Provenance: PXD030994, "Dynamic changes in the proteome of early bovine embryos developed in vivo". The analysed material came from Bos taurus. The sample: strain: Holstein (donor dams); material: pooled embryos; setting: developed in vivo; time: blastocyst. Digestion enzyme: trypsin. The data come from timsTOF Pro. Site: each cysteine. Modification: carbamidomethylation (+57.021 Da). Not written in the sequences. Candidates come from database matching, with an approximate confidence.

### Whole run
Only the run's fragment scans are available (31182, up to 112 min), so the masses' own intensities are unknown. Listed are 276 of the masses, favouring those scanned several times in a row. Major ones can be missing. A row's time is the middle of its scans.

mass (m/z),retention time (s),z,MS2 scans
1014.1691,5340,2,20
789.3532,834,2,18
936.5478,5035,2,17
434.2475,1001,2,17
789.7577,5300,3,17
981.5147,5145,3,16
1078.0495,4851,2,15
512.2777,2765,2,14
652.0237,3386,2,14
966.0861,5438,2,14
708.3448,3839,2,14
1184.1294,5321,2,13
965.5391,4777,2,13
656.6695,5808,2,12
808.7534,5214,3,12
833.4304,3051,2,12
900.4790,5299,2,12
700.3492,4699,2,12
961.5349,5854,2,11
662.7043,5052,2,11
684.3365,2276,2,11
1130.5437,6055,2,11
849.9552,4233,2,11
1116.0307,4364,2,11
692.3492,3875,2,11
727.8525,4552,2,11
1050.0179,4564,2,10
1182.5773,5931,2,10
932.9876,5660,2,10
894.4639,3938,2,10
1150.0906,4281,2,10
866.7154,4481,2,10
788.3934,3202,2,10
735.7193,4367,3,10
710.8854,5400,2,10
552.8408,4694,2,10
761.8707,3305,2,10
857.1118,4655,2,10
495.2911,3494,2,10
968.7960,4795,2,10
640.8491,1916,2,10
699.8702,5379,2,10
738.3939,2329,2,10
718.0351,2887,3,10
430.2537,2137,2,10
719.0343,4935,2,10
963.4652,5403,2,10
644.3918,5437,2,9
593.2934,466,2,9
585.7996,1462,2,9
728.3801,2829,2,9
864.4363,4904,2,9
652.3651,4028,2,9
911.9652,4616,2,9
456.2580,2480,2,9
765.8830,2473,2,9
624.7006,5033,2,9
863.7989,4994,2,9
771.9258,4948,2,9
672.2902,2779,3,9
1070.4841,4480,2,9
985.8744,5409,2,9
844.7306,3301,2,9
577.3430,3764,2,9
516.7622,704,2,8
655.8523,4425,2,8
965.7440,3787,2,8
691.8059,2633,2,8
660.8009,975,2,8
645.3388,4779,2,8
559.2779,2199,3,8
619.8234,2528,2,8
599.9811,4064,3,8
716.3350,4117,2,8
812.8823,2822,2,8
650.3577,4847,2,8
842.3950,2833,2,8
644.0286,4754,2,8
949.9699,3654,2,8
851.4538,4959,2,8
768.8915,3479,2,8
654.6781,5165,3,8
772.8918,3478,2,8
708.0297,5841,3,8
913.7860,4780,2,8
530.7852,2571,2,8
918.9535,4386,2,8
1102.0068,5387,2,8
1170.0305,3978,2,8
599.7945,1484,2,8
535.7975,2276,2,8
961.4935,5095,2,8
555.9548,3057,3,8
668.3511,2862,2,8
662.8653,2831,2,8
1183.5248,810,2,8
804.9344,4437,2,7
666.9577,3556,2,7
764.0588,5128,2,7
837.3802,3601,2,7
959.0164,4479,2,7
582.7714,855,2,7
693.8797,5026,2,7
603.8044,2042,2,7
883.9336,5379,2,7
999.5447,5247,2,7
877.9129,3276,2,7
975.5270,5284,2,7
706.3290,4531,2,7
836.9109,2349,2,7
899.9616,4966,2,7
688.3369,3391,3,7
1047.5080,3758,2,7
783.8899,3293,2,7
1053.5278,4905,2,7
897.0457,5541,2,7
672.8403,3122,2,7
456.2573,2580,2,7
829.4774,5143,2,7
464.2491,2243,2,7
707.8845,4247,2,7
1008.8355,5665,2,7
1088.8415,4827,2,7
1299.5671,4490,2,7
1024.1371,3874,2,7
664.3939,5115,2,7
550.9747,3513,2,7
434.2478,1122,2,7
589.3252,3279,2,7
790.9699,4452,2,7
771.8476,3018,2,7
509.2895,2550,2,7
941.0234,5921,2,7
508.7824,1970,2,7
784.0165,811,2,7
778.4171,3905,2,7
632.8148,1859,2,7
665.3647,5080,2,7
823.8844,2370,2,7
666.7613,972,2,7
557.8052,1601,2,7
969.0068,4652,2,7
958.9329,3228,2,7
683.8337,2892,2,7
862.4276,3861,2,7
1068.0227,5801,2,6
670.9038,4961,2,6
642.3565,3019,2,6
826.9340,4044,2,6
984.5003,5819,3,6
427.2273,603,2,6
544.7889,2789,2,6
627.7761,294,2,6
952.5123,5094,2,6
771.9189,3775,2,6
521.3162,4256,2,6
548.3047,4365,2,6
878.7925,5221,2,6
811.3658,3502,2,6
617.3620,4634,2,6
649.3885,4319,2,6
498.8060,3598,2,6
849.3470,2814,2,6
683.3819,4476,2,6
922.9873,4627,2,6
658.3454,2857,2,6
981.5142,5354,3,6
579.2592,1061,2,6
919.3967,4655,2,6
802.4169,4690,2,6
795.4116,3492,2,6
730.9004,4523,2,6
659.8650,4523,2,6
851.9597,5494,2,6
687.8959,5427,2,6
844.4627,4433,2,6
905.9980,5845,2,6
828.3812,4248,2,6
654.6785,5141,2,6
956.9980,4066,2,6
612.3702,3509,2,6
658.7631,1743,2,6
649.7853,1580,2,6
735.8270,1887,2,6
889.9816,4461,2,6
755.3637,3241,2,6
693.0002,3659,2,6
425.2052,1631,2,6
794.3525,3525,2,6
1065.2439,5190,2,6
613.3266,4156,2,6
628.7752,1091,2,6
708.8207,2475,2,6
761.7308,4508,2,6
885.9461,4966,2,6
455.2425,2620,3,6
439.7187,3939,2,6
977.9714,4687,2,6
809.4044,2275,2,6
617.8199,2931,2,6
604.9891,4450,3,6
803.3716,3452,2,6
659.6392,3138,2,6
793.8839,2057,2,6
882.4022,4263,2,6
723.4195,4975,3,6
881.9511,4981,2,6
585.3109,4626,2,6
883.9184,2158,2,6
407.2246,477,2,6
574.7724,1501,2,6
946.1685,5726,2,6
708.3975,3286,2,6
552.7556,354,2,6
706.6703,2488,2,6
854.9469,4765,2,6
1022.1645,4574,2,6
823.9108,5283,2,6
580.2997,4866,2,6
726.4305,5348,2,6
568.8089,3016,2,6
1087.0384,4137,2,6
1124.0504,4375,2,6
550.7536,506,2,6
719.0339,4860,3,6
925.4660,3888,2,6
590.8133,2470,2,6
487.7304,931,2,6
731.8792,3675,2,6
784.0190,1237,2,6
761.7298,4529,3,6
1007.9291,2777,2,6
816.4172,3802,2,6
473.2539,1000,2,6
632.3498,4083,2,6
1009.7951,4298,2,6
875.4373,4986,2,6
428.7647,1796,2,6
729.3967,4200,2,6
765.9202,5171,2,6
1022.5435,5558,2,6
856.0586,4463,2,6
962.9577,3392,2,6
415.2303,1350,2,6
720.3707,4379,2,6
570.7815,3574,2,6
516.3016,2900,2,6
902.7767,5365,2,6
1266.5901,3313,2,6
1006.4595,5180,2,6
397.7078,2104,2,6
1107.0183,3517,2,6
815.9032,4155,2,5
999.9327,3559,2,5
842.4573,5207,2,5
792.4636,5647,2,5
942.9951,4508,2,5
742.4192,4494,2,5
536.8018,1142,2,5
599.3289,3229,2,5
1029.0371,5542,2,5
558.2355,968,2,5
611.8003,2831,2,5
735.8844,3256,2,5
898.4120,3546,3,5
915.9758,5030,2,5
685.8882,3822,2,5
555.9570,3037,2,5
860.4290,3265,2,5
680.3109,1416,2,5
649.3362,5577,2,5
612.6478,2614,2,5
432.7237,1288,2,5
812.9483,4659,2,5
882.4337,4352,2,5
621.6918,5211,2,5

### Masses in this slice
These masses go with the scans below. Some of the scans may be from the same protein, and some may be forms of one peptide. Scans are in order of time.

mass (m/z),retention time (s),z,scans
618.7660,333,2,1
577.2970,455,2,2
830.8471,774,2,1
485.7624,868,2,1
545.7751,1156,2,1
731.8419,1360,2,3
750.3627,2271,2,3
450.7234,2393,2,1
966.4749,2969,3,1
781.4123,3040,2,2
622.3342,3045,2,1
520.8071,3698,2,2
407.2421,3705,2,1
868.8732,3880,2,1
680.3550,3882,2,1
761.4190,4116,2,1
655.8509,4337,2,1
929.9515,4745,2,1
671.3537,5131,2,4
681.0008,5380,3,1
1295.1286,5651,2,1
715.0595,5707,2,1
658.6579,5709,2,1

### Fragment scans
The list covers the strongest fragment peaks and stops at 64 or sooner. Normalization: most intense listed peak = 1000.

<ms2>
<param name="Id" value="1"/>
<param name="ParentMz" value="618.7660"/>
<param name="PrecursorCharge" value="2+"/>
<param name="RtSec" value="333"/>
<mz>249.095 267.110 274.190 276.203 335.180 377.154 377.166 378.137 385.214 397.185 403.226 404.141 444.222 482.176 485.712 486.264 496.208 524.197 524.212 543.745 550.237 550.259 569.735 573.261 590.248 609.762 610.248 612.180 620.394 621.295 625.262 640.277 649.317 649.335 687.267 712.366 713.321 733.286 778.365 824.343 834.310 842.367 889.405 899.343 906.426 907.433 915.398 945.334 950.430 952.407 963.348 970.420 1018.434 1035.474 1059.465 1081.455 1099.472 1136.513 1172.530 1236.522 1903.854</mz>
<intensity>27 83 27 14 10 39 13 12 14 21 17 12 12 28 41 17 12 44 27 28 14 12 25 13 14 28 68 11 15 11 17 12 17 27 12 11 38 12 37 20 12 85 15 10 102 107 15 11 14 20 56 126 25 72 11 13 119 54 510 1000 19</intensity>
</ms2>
Peptide call: HEQEYM(+15.99)EVR (confidence 99%)
Fragment ions:
* 249.10 = b2-H2O+
* 267.11 = b2+
* 274.19 = y2+
* 377.15 = b3-H2O+
* 378.14 = b3-NH3+
* 385.21 = y3-H2O+
* 403.23 = y3+
* 482.18 = b7++
* 485.71 = y7++
* 486.26 = y4-CH4SO+
* 524.21 = b4+
* 550.24 = y8++
* 550.26 = y4+
* 609.76 = precursor-H2O++
* 610.25 = precursor-NH3++
* 687.27 = b5+
* 713.32 = y5+
* 778.37 = y6-CH4SO+
* 834.31 = b6+
* 842.37 = y6+
* 899.34 = b7-CH4SO+
* 906.43 = y7-CH4SO+
* 907.43 = y7-CH4SO+ M+1
* 945.33 = b7-H2O+
* 952.41 = y7-H2O+
* 963.35 = b7+
* 970.42 = y7+
* 1035.47 = y8-CH4SO+
* 1081.46 = y8-H2O+
* 1099.47 = y8+
* 1236.52 = precursor+

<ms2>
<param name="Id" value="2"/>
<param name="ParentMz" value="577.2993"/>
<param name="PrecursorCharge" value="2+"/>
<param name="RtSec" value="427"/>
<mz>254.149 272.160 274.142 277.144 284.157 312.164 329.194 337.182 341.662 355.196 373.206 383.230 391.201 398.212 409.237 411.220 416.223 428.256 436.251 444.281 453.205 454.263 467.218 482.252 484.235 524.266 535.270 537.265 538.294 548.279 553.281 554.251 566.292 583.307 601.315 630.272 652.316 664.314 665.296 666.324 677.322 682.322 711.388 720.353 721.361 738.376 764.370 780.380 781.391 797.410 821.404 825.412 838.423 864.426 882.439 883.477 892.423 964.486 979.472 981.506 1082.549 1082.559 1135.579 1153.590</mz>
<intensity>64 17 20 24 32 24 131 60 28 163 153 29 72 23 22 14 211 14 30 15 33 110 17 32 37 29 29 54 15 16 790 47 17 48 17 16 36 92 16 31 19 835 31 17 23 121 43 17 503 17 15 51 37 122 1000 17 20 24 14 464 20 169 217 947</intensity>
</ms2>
Peptide call: ATVTVEHSPGR (confidence 99%)
Fragment ions:
* 254.15 = b3-H2O+
* 272.16 = b3+
* 277.14 = y5++
* 312.16 = y3-NH3+
* 329.19 = y3+
* 341.66 = y6++
* 355.20 = b4-H2O+
* 373.21 = b4+
* 391.20 = y7++
* 398.21 = y4-H2O+
* 416.22 = y4+
* 453.21 = internal VEHS
* 454.26 = b5-H2O+
* 482.25 = y9-H2O++
* 535.27 = y5-H2O+
* 553.28 = y5+
* 583.31 = b6-H2O+
* 601.32 = b6+
* 664.31 = y6-H2O+
* 665.30 = y6-NH3+
* 682.32 = y6+
* 738.38 = b7+
* 764.37 = y7-NH3+
* 781.39 = y7+
* 797.41 = a8+
* 825.41 = b8+
* 864.43 = y8-H2O+
* 882.44 = y8+
* 964.49 = y9-NH3+
* 979.47 = b10+
* 981.51 = y9+
* 1082.56 = y10+
* 1153.59 = precursor+

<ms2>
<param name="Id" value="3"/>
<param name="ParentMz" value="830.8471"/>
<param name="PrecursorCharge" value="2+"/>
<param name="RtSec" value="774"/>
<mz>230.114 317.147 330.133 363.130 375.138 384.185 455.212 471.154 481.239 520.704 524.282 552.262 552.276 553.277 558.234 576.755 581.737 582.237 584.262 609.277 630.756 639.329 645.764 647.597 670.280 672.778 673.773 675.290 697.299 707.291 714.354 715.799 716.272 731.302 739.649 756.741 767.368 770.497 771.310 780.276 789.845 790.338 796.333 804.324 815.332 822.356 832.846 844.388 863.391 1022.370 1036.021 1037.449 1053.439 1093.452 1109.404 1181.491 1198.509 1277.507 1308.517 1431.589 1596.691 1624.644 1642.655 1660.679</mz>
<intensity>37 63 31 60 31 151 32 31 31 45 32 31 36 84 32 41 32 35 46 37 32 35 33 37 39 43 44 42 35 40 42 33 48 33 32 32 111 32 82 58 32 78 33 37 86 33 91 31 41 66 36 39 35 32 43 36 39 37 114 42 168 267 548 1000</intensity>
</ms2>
Peptide call: TGAPHCPGDEDETFK (confidence 60%)
Fragment ions:
* 230.11 = b3+
* 707.29 = y12-H2O++
* 771.31 = y14-H2O++
* 1037.45 = y9+
* 1431.59 = y12+

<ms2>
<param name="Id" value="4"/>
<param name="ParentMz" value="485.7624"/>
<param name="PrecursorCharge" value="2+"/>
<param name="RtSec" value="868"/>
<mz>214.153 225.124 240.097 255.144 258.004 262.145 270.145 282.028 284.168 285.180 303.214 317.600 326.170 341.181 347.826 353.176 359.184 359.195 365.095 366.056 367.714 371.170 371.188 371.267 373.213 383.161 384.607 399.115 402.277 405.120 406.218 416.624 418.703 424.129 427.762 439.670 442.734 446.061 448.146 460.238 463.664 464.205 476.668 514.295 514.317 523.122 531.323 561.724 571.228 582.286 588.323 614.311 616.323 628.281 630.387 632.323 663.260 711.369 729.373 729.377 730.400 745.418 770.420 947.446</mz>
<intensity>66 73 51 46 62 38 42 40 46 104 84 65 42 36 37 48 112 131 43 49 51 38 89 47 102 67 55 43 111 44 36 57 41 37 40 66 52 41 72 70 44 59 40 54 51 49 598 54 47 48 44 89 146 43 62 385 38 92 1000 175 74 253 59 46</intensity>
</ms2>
Peptide call: QLPTATPDK (confidence 99%)
Fragment ions:
* 214.15 = a2+
* 225.12 = b2-NH3+
* 262.15 = y2+
* 341.18 = y3-H2O+
* 359.20 = y3+
* 460.24 = y4+
* 614.31 = y6-H2O+
* 632.32 = y6+
* 711.37 = y7-H2O+
* 729.38 = y7+

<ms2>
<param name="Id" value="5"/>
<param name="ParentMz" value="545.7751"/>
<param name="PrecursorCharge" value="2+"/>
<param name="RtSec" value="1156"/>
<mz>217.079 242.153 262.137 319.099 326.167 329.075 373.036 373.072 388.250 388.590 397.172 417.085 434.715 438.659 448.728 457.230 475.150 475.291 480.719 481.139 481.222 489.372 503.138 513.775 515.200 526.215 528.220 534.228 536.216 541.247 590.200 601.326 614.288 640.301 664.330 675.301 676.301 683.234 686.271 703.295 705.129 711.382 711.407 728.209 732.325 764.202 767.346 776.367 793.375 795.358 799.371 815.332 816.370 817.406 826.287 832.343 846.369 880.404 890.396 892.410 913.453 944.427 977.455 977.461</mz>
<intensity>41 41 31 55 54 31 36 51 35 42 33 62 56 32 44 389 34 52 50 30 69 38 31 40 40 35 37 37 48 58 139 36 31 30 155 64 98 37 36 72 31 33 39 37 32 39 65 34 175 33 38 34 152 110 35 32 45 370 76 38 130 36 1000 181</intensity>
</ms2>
Peptide call: IPSEM(+15.99)ELQK (confidence 99%)
Fragment ions:
* 388.25 = y3+
* 480.72 = y8-NH3++
* 513.78 = precursor-CH4SO++
* 664.33 = y5+
* 675.30 = a6+
* 703.30 = b6+
* 793.38 = y6+
* 816.37 = b7+
* 880.40 = y7+
* 913.45 = y8-CH4SO+
* 944.43 = b8+
* 977.46 = y8+

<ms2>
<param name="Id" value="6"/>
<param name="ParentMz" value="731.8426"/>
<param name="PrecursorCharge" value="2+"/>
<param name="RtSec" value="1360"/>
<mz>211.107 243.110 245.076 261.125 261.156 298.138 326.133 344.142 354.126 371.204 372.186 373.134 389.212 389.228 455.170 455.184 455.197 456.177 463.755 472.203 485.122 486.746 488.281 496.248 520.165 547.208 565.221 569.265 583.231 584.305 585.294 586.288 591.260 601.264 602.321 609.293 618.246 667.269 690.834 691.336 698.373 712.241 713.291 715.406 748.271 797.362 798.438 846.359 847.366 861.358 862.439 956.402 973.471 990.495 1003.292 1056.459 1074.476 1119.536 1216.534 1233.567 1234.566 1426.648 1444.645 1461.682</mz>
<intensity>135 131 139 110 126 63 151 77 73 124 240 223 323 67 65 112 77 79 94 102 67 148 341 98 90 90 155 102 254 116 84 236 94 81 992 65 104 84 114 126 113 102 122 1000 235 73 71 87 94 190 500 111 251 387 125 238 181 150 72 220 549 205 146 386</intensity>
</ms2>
Peptide call: EVDEQM(+15.99)LNVQNK (confidence 99%)
Fragment ions:
* 211.11 = b2-H2O+
* 245.08 = internal DE
* 261.13 = internal M(+15.99)L
* 261.16 = y2+
* 326.13 = b3-H2O+
* 344.14 = b3+
* 371.20 = y3-H2O+
* 372.19 = y3-NH3+
* 373.13 = internal DEQ
* 389.21 = y3+
* 455.17 = b4-H2O+
* 472.20 = internal VDEQ
* 488.28 = y4+
* 520.17 = internal DEQM(+15.99)
* 583.23 = b5-H2O+
* 585.29 = y5-NH3+
* 602.32 = y5+
* 698.37 = y6-NH3+
* 715.41 = y6+
* 748.27 = b6+
* 797.36 = b7-CH4SO+
* 798.44 = y7-CH4SO+
* 861.36 = b7+
* 862.44 = y7+
* 973.47 = y8-NH3+
* 990.50 = y8+
* 1056.46 = b9-H2O+
* 1074.48 = b9+
* 1119.54 = y9+
* 1234.57 = y10+

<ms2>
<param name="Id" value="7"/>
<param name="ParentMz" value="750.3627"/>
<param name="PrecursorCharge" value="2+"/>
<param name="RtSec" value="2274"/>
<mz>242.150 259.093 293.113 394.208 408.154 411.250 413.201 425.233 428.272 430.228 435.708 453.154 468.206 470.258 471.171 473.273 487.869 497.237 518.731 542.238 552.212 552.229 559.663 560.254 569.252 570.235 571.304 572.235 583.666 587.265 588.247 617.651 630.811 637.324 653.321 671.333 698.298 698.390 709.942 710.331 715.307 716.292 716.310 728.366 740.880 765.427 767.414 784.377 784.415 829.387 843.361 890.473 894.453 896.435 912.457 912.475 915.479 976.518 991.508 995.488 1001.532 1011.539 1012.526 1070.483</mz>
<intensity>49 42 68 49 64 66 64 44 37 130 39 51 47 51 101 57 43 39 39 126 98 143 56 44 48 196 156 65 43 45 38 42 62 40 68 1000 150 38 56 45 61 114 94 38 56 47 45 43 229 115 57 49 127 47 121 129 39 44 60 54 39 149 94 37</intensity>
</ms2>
Peptide call: EEETVQLPGSPEGK (confidence 90%)
Fragment ions:
* 242.15 = internal QL
* 259.09 = b2+
* 413.20 = y4-NH3+
* 430.23 = y4+
* 468.21 = internal PGSPE
* 471.17 = b4-H2O+
* 560.25 = a5+
* 570.24 = b5-H2O+
* 588.25 = b5+
* 653.32 = y7-H2O+
* 671.33 = y7+
* 698.30 = b6-H2O+
* 716.31 = b6+
* 784.42 = y8+
* 829.39 = b7+
* 894.45 = y9-H2O+
* 912.48 = y9+
* 1011.54 = y10+
* 1070.48 = b10+

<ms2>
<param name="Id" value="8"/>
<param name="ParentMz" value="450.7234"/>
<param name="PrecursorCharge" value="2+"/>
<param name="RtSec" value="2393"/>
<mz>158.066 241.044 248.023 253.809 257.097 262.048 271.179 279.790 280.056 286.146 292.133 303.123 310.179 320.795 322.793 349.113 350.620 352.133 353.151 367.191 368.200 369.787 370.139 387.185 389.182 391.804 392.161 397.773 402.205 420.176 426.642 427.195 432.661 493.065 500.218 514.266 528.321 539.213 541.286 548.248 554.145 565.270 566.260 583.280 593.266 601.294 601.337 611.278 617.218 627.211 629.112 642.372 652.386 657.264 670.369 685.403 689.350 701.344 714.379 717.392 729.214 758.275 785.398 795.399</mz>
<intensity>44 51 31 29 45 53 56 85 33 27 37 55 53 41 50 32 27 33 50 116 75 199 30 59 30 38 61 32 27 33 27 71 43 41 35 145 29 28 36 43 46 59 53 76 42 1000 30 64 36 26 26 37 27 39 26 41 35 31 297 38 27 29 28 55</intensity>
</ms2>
Peptide call: EGISGFYK (confidence 95%)
Fragment ions:
* 310.18 = y2+
* 387.19 = b4+
* 514.27 = y4+
* 583.28 = y5-H2O+
* 601.29 = y5+
* 714.38 = y6+

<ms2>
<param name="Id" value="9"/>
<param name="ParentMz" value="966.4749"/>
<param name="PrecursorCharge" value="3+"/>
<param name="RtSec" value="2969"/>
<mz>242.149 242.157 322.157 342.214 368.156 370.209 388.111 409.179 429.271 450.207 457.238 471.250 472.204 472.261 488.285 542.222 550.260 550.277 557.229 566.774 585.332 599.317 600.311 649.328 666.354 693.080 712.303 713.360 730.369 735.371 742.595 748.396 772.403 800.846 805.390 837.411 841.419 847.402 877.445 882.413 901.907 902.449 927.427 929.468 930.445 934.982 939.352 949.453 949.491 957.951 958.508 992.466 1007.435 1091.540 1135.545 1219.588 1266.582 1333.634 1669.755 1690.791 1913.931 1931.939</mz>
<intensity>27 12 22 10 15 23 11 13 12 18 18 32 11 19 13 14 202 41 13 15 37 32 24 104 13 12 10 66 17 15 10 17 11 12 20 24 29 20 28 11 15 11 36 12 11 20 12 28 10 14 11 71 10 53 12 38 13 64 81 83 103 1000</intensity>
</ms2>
Peptide call: unidentified

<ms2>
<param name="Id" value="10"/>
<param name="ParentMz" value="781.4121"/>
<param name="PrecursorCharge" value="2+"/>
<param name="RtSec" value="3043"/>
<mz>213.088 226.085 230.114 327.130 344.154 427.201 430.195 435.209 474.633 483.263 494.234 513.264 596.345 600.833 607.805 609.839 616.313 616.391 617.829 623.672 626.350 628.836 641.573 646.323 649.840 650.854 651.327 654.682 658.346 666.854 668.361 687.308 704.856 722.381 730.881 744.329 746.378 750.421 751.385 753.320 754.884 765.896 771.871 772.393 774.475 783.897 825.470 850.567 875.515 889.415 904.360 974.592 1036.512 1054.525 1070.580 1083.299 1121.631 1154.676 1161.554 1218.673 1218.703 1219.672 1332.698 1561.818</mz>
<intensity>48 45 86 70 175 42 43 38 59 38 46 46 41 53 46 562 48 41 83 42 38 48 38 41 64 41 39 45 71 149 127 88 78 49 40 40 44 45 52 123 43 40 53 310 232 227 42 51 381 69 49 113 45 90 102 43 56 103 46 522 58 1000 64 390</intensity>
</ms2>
Peptide call: TQNPM(+15.99)VTGTSVLGLK (confidence 99%)
Fragment ions:
* 213.09 = b2-NH3+
* 230.11 = b2+
* 327.13 = b3-NH3+
* 344.15 = b3+
* 600.83 = y12-H2O++
* 609.84 = y12++
* 616.39 = y6+
* 658.35 = y13-NH3++
* 666.85 = y13++
* 687.31 = b6+
* 722.38 = y14-NH3++
* 730.88 = y14++
* 772.39 = precursor-H2O++
* 774.48 = y8+
* 875.52 = y9+
* 974.59 = y10+
* 1121.63 = y11+
* 1154.68 = y12-CH4SO+
* 1218.67 = y12+
* 1332.70 = y13+
* 1561.82 = precursor+

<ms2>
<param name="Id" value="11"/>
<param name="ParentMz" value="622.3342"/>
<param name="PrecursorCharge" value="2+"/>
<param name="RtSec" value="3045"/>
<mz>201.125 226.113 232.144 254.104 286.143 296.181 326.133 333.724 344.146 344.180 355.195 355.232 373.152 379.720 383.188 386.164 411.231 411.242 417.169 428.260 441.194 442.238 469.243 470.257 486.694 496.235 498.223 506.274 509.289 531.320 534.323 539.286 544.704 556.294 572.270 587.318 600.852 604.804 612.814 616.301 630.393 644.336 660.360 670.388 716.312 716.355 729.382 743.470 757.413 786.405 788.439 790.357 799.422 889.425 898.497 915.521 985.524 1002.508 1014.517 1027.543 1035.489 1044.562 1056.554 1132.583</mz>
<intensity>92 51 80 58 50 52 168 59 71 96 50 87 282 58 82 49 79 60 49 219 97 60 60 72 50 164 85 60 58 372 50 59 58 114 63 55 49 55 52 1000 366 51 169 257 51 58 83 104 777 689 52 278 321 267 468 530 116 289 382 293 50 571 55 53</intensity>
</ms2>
Peptide call: AQEGDLVSVIGR (confidence 99%)
Fragment ions:
* 232.14 = y2+
* 386.16 = b4+
* 531.32 = y5+
* 630.39 = y6+
* 743.47 = y7+
* 898.50 = y9-NH3+
* 915.52 = y9+
* 1027.54 = y10-NH3+
* 1044.56 = y10+
Further peaks fit a co-eluting peptide: IQLVEEELDR [z=2] - b3+ 355.23, y6+ 790.36, y7+ 889.43, y8+ 1002.51

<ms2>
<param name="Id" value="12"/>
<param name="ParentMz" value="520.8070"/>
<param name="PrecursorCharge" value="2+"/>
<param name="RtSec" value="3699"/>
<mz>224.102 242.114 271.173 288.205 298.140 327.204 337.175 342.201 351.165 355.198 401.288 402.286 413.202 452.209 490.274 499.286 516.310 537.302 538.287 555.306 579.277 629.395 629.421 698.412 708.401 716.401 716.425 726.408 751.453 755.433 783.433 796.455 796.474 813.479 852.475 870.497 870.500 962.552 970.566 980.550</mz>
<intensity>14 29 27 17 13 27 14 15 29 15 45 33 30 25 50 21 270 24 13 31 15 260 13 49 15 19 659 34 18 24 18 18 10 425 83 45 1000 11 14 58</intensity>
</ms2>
Peptide call: AVGPSLDLLR (confidence 99%)
Fragment ions:
* 224.10 = internal GPS-H2O
* 242.11 = internal GPS
* 271.17 = y2-NH3+
* 288.21 = y2+
* 342.20 = internal LDL
* 355.20 = internal GPSL
* 401.29 = y3+
* 413.20 = internal PSLD
* 499.29 = y4-NH3+
* 516.31 = y4+
* 629.40 = y5+
* 698.41 = y6-H2O+
* 716.43 = y6+
* 796.46 = y7-NH3+
* 813.48 = y7+
* 870.50 = y8+

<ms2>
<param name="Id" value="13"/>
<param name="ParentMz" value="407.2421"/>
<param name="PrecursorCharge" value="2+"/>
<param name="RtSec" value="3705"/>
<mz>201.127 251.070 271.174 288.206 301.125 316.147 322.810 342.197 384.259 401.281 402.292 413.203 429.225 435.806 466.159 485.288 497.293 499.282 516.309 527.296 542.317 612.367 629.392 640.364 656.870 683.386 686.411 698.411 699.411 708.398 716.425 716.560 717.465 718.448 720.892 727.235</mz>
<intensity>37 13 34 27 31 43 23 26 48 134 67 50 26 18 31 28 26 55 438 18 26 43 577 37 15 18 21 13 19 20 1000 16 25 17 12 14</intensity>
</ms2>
Relative to scan 12, the neutral mass is about 227.13 Da lighter. Recurring here: scan 12's y2+, y3+, y4+, y5+ and y6+.
Peptide call: PSLDLLR (confidence 99%)
Fragment ions:
* 271.17 = y2-NH3+
* 288.21 = y2+
* 316.15 = internal SLD
* 342.20 = internal LDL
* 384.26 = y3-NH3+
* 401.28 = y3+
* 413.20 = b4+
* 499.28 = y4-NH3+
* 516.31 = y4+
* 612.37 = y5-NH3+
* 629.39 = y5+
* 698.41 = y6-H2O+
* 699.41 = y6-NH3+
* 716.43 = y6+

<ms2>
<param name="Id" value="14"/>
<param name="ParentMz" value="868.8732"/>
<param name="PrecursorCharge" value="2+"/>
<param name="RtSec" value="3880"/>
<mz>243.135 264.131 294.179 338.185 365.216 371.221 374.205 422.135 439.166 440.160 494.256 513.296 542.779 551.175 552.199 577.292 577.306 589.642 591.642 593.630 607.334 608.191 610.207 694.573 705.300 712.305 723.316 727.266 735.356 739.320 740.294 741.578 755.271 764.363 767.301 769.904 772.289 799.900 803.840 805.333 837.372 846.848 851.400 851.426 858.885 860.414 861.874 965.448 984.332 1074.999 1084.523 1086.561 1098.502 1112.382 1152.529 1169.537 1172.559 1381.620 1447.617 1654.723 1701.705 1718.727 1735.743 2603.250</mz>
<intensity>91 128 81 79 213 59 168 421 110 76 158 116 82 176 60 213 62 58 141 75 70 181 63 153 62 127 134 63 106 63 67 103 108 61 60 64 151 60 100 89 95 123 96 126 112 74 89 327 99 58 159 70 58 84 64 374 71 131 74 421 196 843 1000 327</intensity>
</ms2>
Peptide call: QYM(+15.99)EGFNDELEAFK (confidence 99%)
Fragment ions:
* 264.13 = a2+
* 294.18 = y2+
* 365.22 = y3+
* 422.14 = b3-NH3+
* 439.17 = b3+
* 494.26 = y4+
* 551.18 = b4-NH3+
* 607.33 = y5+
* 608.19 = b5-NH3+
* 723.32 = y12++
* 755.27 = b6-NH3+
* 772.29 = b6+
* 851.40 = y7+
* 965.45 = y8+
* 984.33 = b8-NH3+
* 1112.38 = b9-H2O+
* 1152.53 = y10-NH3+
* 1169.54 = y10+
* 1381.62 = y12-CH4SO+

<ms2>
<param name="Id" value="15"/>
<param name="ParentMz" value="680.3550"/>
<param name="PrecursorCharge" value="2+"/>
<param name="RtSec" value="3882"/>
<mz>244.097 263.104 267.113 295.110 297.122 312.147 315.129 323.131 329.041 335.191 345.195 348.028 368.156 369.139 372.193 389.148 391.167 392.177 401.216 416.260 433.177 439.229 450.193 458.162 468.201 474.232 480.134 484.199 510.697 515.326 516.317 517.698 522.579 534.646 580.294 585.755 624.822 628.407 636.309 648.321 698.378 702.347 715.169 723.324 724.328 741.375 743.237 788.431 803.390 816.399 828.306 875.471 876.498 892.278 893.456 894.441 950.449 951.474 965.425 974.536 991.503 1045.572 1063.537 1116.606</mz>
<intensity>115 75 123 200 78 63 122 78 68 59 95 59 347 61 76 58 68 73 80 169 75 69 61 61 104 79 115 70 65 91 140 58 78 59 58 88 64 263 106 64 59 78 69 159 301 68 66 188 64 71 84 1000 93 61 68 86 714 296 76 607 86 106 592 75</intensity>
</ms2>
Peptide call: ENAAVSCLVGALR (confidence 99%)
Fragment ions:
* 297.12 = b3-H2O+
* 315.13 = b3+
* 368.16 = b4-H2O+
* 369.14 = b4-NH3+
* 416.26 = y4+
* 468.20 = b5-NH3+
* 515.33 = y5+
* 628.41 = y6+
* 788.43 = y7+
* 875.47 = y8+
* 974.54 = y9+
* 1045.57 = y10+
* 1116.61 = y11+

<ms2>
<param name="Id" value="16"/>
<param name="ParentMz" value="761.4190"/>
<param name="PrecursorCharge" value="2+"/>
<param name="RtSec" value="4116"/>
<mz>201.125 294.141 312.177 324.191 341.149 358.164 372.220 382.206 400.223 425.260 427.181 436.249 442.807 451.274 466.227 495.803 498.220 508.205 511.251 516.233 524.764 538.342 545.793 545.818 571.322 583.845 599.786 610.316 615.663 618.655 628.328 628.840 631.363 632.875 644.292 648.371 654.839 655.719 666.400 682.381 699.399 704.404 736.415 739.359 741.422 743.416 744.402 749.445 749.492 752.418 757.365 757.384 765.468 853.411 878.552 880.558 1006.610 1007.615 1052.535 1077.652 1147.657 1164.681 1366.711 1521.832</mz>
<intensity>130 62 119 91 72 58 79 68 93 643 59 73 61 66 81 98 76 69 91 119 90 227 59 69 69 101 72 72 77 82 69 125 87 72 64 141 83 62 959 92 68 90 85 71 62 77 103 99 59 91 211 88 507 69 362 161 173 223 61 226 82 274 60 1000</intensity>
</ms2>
Peptide call: DLESAQLVQILHR (confidence 99%)
Fragment ions:
* 201.13 = a2+
* 312.18 = y2+
* 358.16 = b3+
* 425.26 = y3+
* 427.18 = b4-H2O+
* 498.22 = b5-H2O+
* 516.23 = b5+
* 538.34 = y4+
* 644.29 = b6+
* 666.40 = y5+
* 739.36 = b7-H2O+
* 752.42 = precursor-H2O++
* 757.37 = b7+
* 765.47 = y6+
* 878.55 = y7+
* 1006.61 = y8+
* 1077.65 = y9+
* 1147.66 = y10-NH3+
* 1164.68 = y10+
* 1521.83 = precursor+

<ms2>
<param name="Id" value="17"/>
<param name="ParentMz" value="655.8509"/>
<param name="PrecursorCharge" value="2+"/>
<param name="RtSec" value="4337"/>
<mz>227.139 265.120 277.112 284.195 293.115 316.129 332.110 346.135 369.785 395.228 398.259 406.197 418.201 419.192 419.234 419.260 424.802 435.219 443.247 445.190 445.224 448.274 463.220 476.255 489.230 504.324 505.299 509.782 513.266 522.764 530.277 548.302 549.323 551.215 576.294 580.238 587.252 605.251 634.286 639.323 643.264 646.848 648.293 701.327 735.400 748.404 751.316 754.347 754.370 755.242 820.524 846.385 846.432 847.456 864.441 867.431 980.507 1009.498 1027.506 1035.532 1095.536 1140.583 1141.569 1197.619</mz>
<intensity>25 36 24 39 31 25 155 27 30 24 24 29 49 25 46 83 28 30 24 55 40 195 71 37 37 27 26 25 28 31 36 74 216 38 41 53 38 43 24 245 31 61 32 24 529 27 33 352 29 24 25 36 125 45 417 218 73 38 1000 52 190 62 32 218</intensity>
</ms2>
Peptide call: LGIYEWTSTLK (confidence 99%)
Fragment ions:
* 284.20 = b3+
* 316.13 = internal EW
* 406.20 = internal IYE
* 448.27 = y4+
* 548.30 = a5+
* 549.32 = y5+
* 576.29 = b5+
* 580.24 = internal YEWT
* 646.85 = precursor-H2O++
* 735.40 = y6+
* 846.43 = y7-H2O+
* 864.44 = y7+
* 1009.50 = y8-H2O+
* 1027.51 = y8+
* 1140.58 = y9+
* 1197.62 = y10+
Further peaks fit a co-eluting peptide: SEDLLDYGPFR [z=2] - b3+ 332.11, b4+ 445.19, y5+ 639.32, y6+ 754.35, y7+ 867.43, y9+ 1095.54

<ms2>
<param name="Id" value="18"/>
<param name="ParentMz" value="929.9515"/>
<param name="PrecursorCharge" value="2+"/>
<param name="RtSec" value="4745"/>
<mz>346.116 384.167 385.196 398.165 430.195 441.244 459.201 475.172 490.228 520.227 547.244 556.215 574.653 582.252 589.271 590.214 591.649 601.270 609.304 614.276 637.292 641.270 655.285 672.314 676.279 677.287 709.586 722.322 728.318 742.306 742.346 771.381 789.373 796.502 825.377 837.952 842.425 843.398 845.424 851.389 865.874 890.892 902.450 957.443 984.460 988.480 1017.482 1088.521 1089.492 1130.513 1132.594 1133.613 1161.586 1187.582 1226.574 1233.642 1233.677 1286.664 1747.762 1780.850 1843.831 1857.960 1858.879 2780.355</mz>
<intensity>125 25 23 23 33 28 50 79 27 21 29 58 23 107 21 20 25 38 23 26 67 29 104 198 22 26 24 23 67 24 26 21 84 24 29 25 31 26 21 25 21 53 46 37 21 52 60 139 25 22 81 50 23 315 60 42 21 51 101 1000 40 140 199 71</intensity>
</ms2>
Peptide call: GCQLNVVADLIEEDQR (confidence 99%)
Fragment ions:
* 346.12 = b3+
* 459.20 = b4+
* 547.24 = y4+
* 556.22 = b5-NH3+
* 655.29 = b6-NH3+
* 672.31 = b6+
* 676.28 = y5+
* 771.38 = b7+
* 789.37 = y6+
* 842.43 = b8+
* 902.45 = y7+
* 957.44 = b9+
* 1017.48 = y8+
* 1088.52 = y9+
* 1187.58 = y10+
* 1286.66 = y11+

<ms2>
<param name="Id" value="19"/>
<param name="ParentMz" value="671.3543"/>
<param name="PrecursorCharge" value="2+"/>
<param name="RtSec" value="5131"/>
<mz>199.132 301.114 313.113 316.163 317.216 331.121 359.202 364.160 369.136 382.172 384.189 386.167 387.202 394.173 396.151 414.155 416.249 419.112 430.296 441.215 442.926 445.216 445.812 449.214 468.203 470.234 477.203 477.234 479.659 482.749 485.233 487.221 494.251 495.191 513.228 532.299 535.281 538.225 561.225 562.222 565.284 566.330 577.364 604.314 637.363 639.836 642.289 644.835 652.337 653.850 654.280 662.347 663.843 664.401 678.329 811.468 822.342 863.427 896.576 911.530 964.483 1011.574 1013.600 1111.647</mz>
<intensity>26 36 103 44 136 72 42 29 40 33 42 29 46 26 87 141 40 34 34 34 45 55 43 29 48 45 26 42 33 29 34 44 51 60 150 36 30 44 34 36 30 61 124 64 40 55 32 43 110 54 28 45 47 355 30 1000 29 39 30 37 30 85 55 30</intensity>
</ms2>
Peptide call: ESNTVFSFLGLK (confidence 99%)
Fragment ions:
* 313.11 = b3-H2O+
* 317.22 = y3+
* 331.12 = b3+
* 364.16 = internal FSF-H2O
* 382.17 = internal FSF
* 414.16 = b4-H2O+
* 430.30 = y4+
* 513.23 = b5-H2O+
* 577.36 = y5+
* 662.35 = precursor-H2O++
* 664.40 = y6+
* 811.47 = y7+
* 1011.57 = y9+

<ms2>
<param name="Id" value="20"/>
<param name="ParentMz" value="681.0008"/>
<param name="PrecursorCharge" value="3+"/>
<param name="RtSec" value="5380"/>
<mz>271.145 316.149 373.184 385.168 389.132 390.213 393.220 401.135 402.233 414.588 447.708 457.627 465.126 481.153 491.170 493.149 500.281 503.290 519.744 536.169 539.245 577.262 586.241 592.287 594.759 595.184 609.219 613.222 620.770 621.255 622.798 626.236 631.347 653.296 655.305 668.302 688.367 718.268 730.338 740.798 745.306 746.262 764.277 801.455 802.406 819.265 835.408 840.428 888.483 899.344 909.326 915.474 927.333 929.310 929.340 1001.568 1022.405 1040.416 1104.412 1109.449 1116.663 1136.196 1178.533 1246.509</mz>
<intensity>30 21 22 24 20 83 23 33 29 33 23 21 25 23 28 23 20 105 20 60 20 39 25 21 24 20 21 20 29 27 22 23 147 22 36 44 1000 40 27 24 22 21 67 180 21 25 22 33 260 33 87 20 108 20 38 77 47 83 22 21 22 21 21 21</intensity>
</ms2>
Peptide call: SDADM(+15.99)LDYLLSLGQISQR (confidence 99%)
Fragment ions:
* 373.18 = y3-NH3+
* 389.13 = b4+
* 390.21 = y3+
* 503.29 = y4+
* 536.17 = b5+
* 631.35 = y5+
* 688.37 = y6+
* 746.26 = b7-H2O+
* 764.28 = b7+
* 801.46 = y7+
* 888.48 = y8+
* 899.34 = a8+
* 909.33 = b8-H2O+
* 927.33 = b8+
* 1001.57 = y9+
* 1022.41 = b9-H2O+
* 1040.42 = b9+

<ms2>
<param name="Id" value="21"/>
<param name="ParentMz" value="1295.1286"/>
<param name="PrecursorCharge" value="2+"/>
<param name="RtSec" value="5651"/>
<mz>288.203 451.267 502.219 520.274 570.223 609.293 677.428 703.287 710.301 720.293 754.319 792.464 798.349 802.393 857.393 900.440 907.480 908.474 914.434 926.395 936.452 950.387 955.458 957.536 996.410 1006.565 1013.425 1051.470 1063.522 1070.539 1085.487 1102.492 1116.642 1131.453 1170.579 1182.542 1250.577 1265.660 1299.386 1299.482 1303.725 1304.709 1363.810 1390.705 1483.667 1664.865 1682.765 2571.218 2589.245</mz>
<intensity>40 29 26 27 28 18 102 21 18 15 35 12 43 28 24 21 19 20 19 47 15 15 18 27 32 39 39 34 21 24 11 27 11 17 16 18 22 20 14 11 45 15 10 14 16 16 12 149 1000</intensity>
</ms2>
Peptide call: YSLTM(+15.99)WQSASDPVTVDDLLYIR (confidence 90%)
Fragment ions:
* 288.20 = y2+
* 451.27 = y3+
* 677.43 = y5+
* 792.46 = y6+
* 798.35 = b6+
* 907.48 = y7+
* 926.40 = b7+
* 996.41 = b8-NH3+
* 1006.57 = y8+
* 1013.43 = b8+
* 1303.73 = y11+
* 1682.77 = b15+
* 2589.25 = precursor+

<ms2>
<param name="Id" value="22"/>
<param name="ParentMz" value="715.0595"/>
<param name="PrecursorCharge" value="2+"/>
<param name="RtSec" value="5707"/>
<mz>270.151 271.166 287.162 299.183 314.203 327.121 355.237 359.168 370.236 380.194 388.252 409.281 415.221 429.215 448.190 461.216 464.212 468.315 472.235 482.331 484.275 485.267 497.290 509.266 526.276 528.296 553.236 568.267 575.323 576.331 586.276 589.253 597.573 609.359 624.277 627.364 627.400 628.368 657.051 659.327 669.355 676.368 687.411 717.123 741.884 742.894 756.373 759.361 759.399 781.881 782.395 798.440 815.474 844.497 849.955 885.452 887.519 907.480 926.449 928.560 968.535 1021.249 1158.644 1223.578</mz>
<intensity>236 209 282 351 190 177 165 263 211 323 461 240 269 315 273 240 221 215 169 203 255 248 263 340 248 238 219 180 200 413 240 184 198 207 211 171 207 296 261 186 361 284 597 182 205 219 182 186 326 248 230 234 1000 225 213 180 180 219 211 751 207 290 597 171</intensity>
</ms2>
Peptide call: none found

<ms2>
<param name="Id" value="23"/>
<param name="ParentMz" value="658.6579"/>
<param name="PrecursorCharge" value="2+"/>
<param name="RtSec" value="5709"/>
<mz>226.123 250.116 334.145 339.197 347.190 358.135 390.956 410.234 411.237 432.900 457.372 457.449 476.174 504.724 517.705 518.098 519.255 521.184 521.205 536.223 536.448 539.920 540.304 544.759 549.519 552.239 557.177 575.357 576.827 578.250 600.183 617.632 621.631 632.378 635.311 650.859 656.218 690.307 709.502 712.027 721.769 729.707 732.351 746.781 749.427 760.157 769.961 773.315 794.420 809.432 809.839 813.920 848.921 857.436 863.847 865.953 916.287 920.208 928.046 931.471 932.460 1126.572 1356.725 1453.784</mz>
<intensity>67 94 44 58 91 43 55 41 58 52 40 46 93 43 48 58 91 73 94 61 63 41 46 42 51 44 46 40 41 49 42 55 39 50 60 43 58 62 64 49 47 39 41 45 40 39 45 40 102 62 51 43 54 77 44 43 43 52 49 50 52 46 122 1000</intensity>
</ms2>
Peptide call: no confident match

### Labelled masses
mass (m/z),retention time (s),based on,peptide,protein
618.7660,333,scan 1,HEQEYM(+15.99)EVR,TMED2
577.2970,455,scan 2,ATVTVEHSPGR,FAM151A
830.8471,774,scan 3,TGAPHCPGDEDETFK (uncertain),"CPD, if the peptide is right"
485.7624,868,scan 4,QLPTATPDK,ARPP19
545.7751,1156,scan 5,IPSEM(+15.99)ELQK,HEXB
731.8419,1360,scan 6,EVDEQM(+15.99)LNVQNK,TUBB4B (or a close relative)
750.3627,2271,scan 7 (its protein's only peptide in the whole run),EEETVQLPGSPEGK,MGC140461 protein (A4IF76) (rests on one peptide)
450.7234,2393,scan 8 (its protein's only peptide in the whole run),EGISGFYK,SLC25A32 (rests on one peptide)
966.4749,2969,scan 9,not assigned,-
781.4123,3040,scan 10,TQNPM(+15.99)VTGTSVLGLK,PSMB4
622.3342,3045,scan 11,AQEGDLVSVIGR,CPD
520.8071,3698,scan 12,AVGPSLDLLR,FAM151A
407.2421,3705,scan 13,PSLDLLR,FAM151A
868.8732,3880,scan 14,QYM(+15.99)EGFNDELEAFK,CDC37
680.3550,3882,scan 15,ENAAVSCLVGALR,FADD
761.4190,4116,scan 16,DLESAQLVQILHR,RAP1GDS1
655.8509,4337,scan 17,LGIYEWTSTLK,GLA
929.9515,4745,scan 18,GCQLNVVADLIEEDQR,FADD
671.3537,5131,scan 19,ESNTVFSFLGLK,SH3BGRL2
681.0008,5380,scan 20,SDADM(+15.99)LDYLLSLGQISQR,FAM151A
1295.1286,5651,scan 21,YSLTM(+15.99)WQSASDPVTVDDLLYIR,FAM151A
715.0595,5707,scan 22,not assigned,-
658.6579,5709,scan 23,not assigned,-

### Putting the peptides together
- Scans 2, 12, 13, 20 and 21: 5 peptides of Protein FAM151A (FAM151A, F1N3E9). These scans cover residues 49-66, 150-159, 269-290 and 536-546 of its 586 residues.
- Scans 15 and 18: 2 peptides of FAS-associated death domain protein (FADD, Q645M6). These scans cover residues 154-182 of its 209 residues.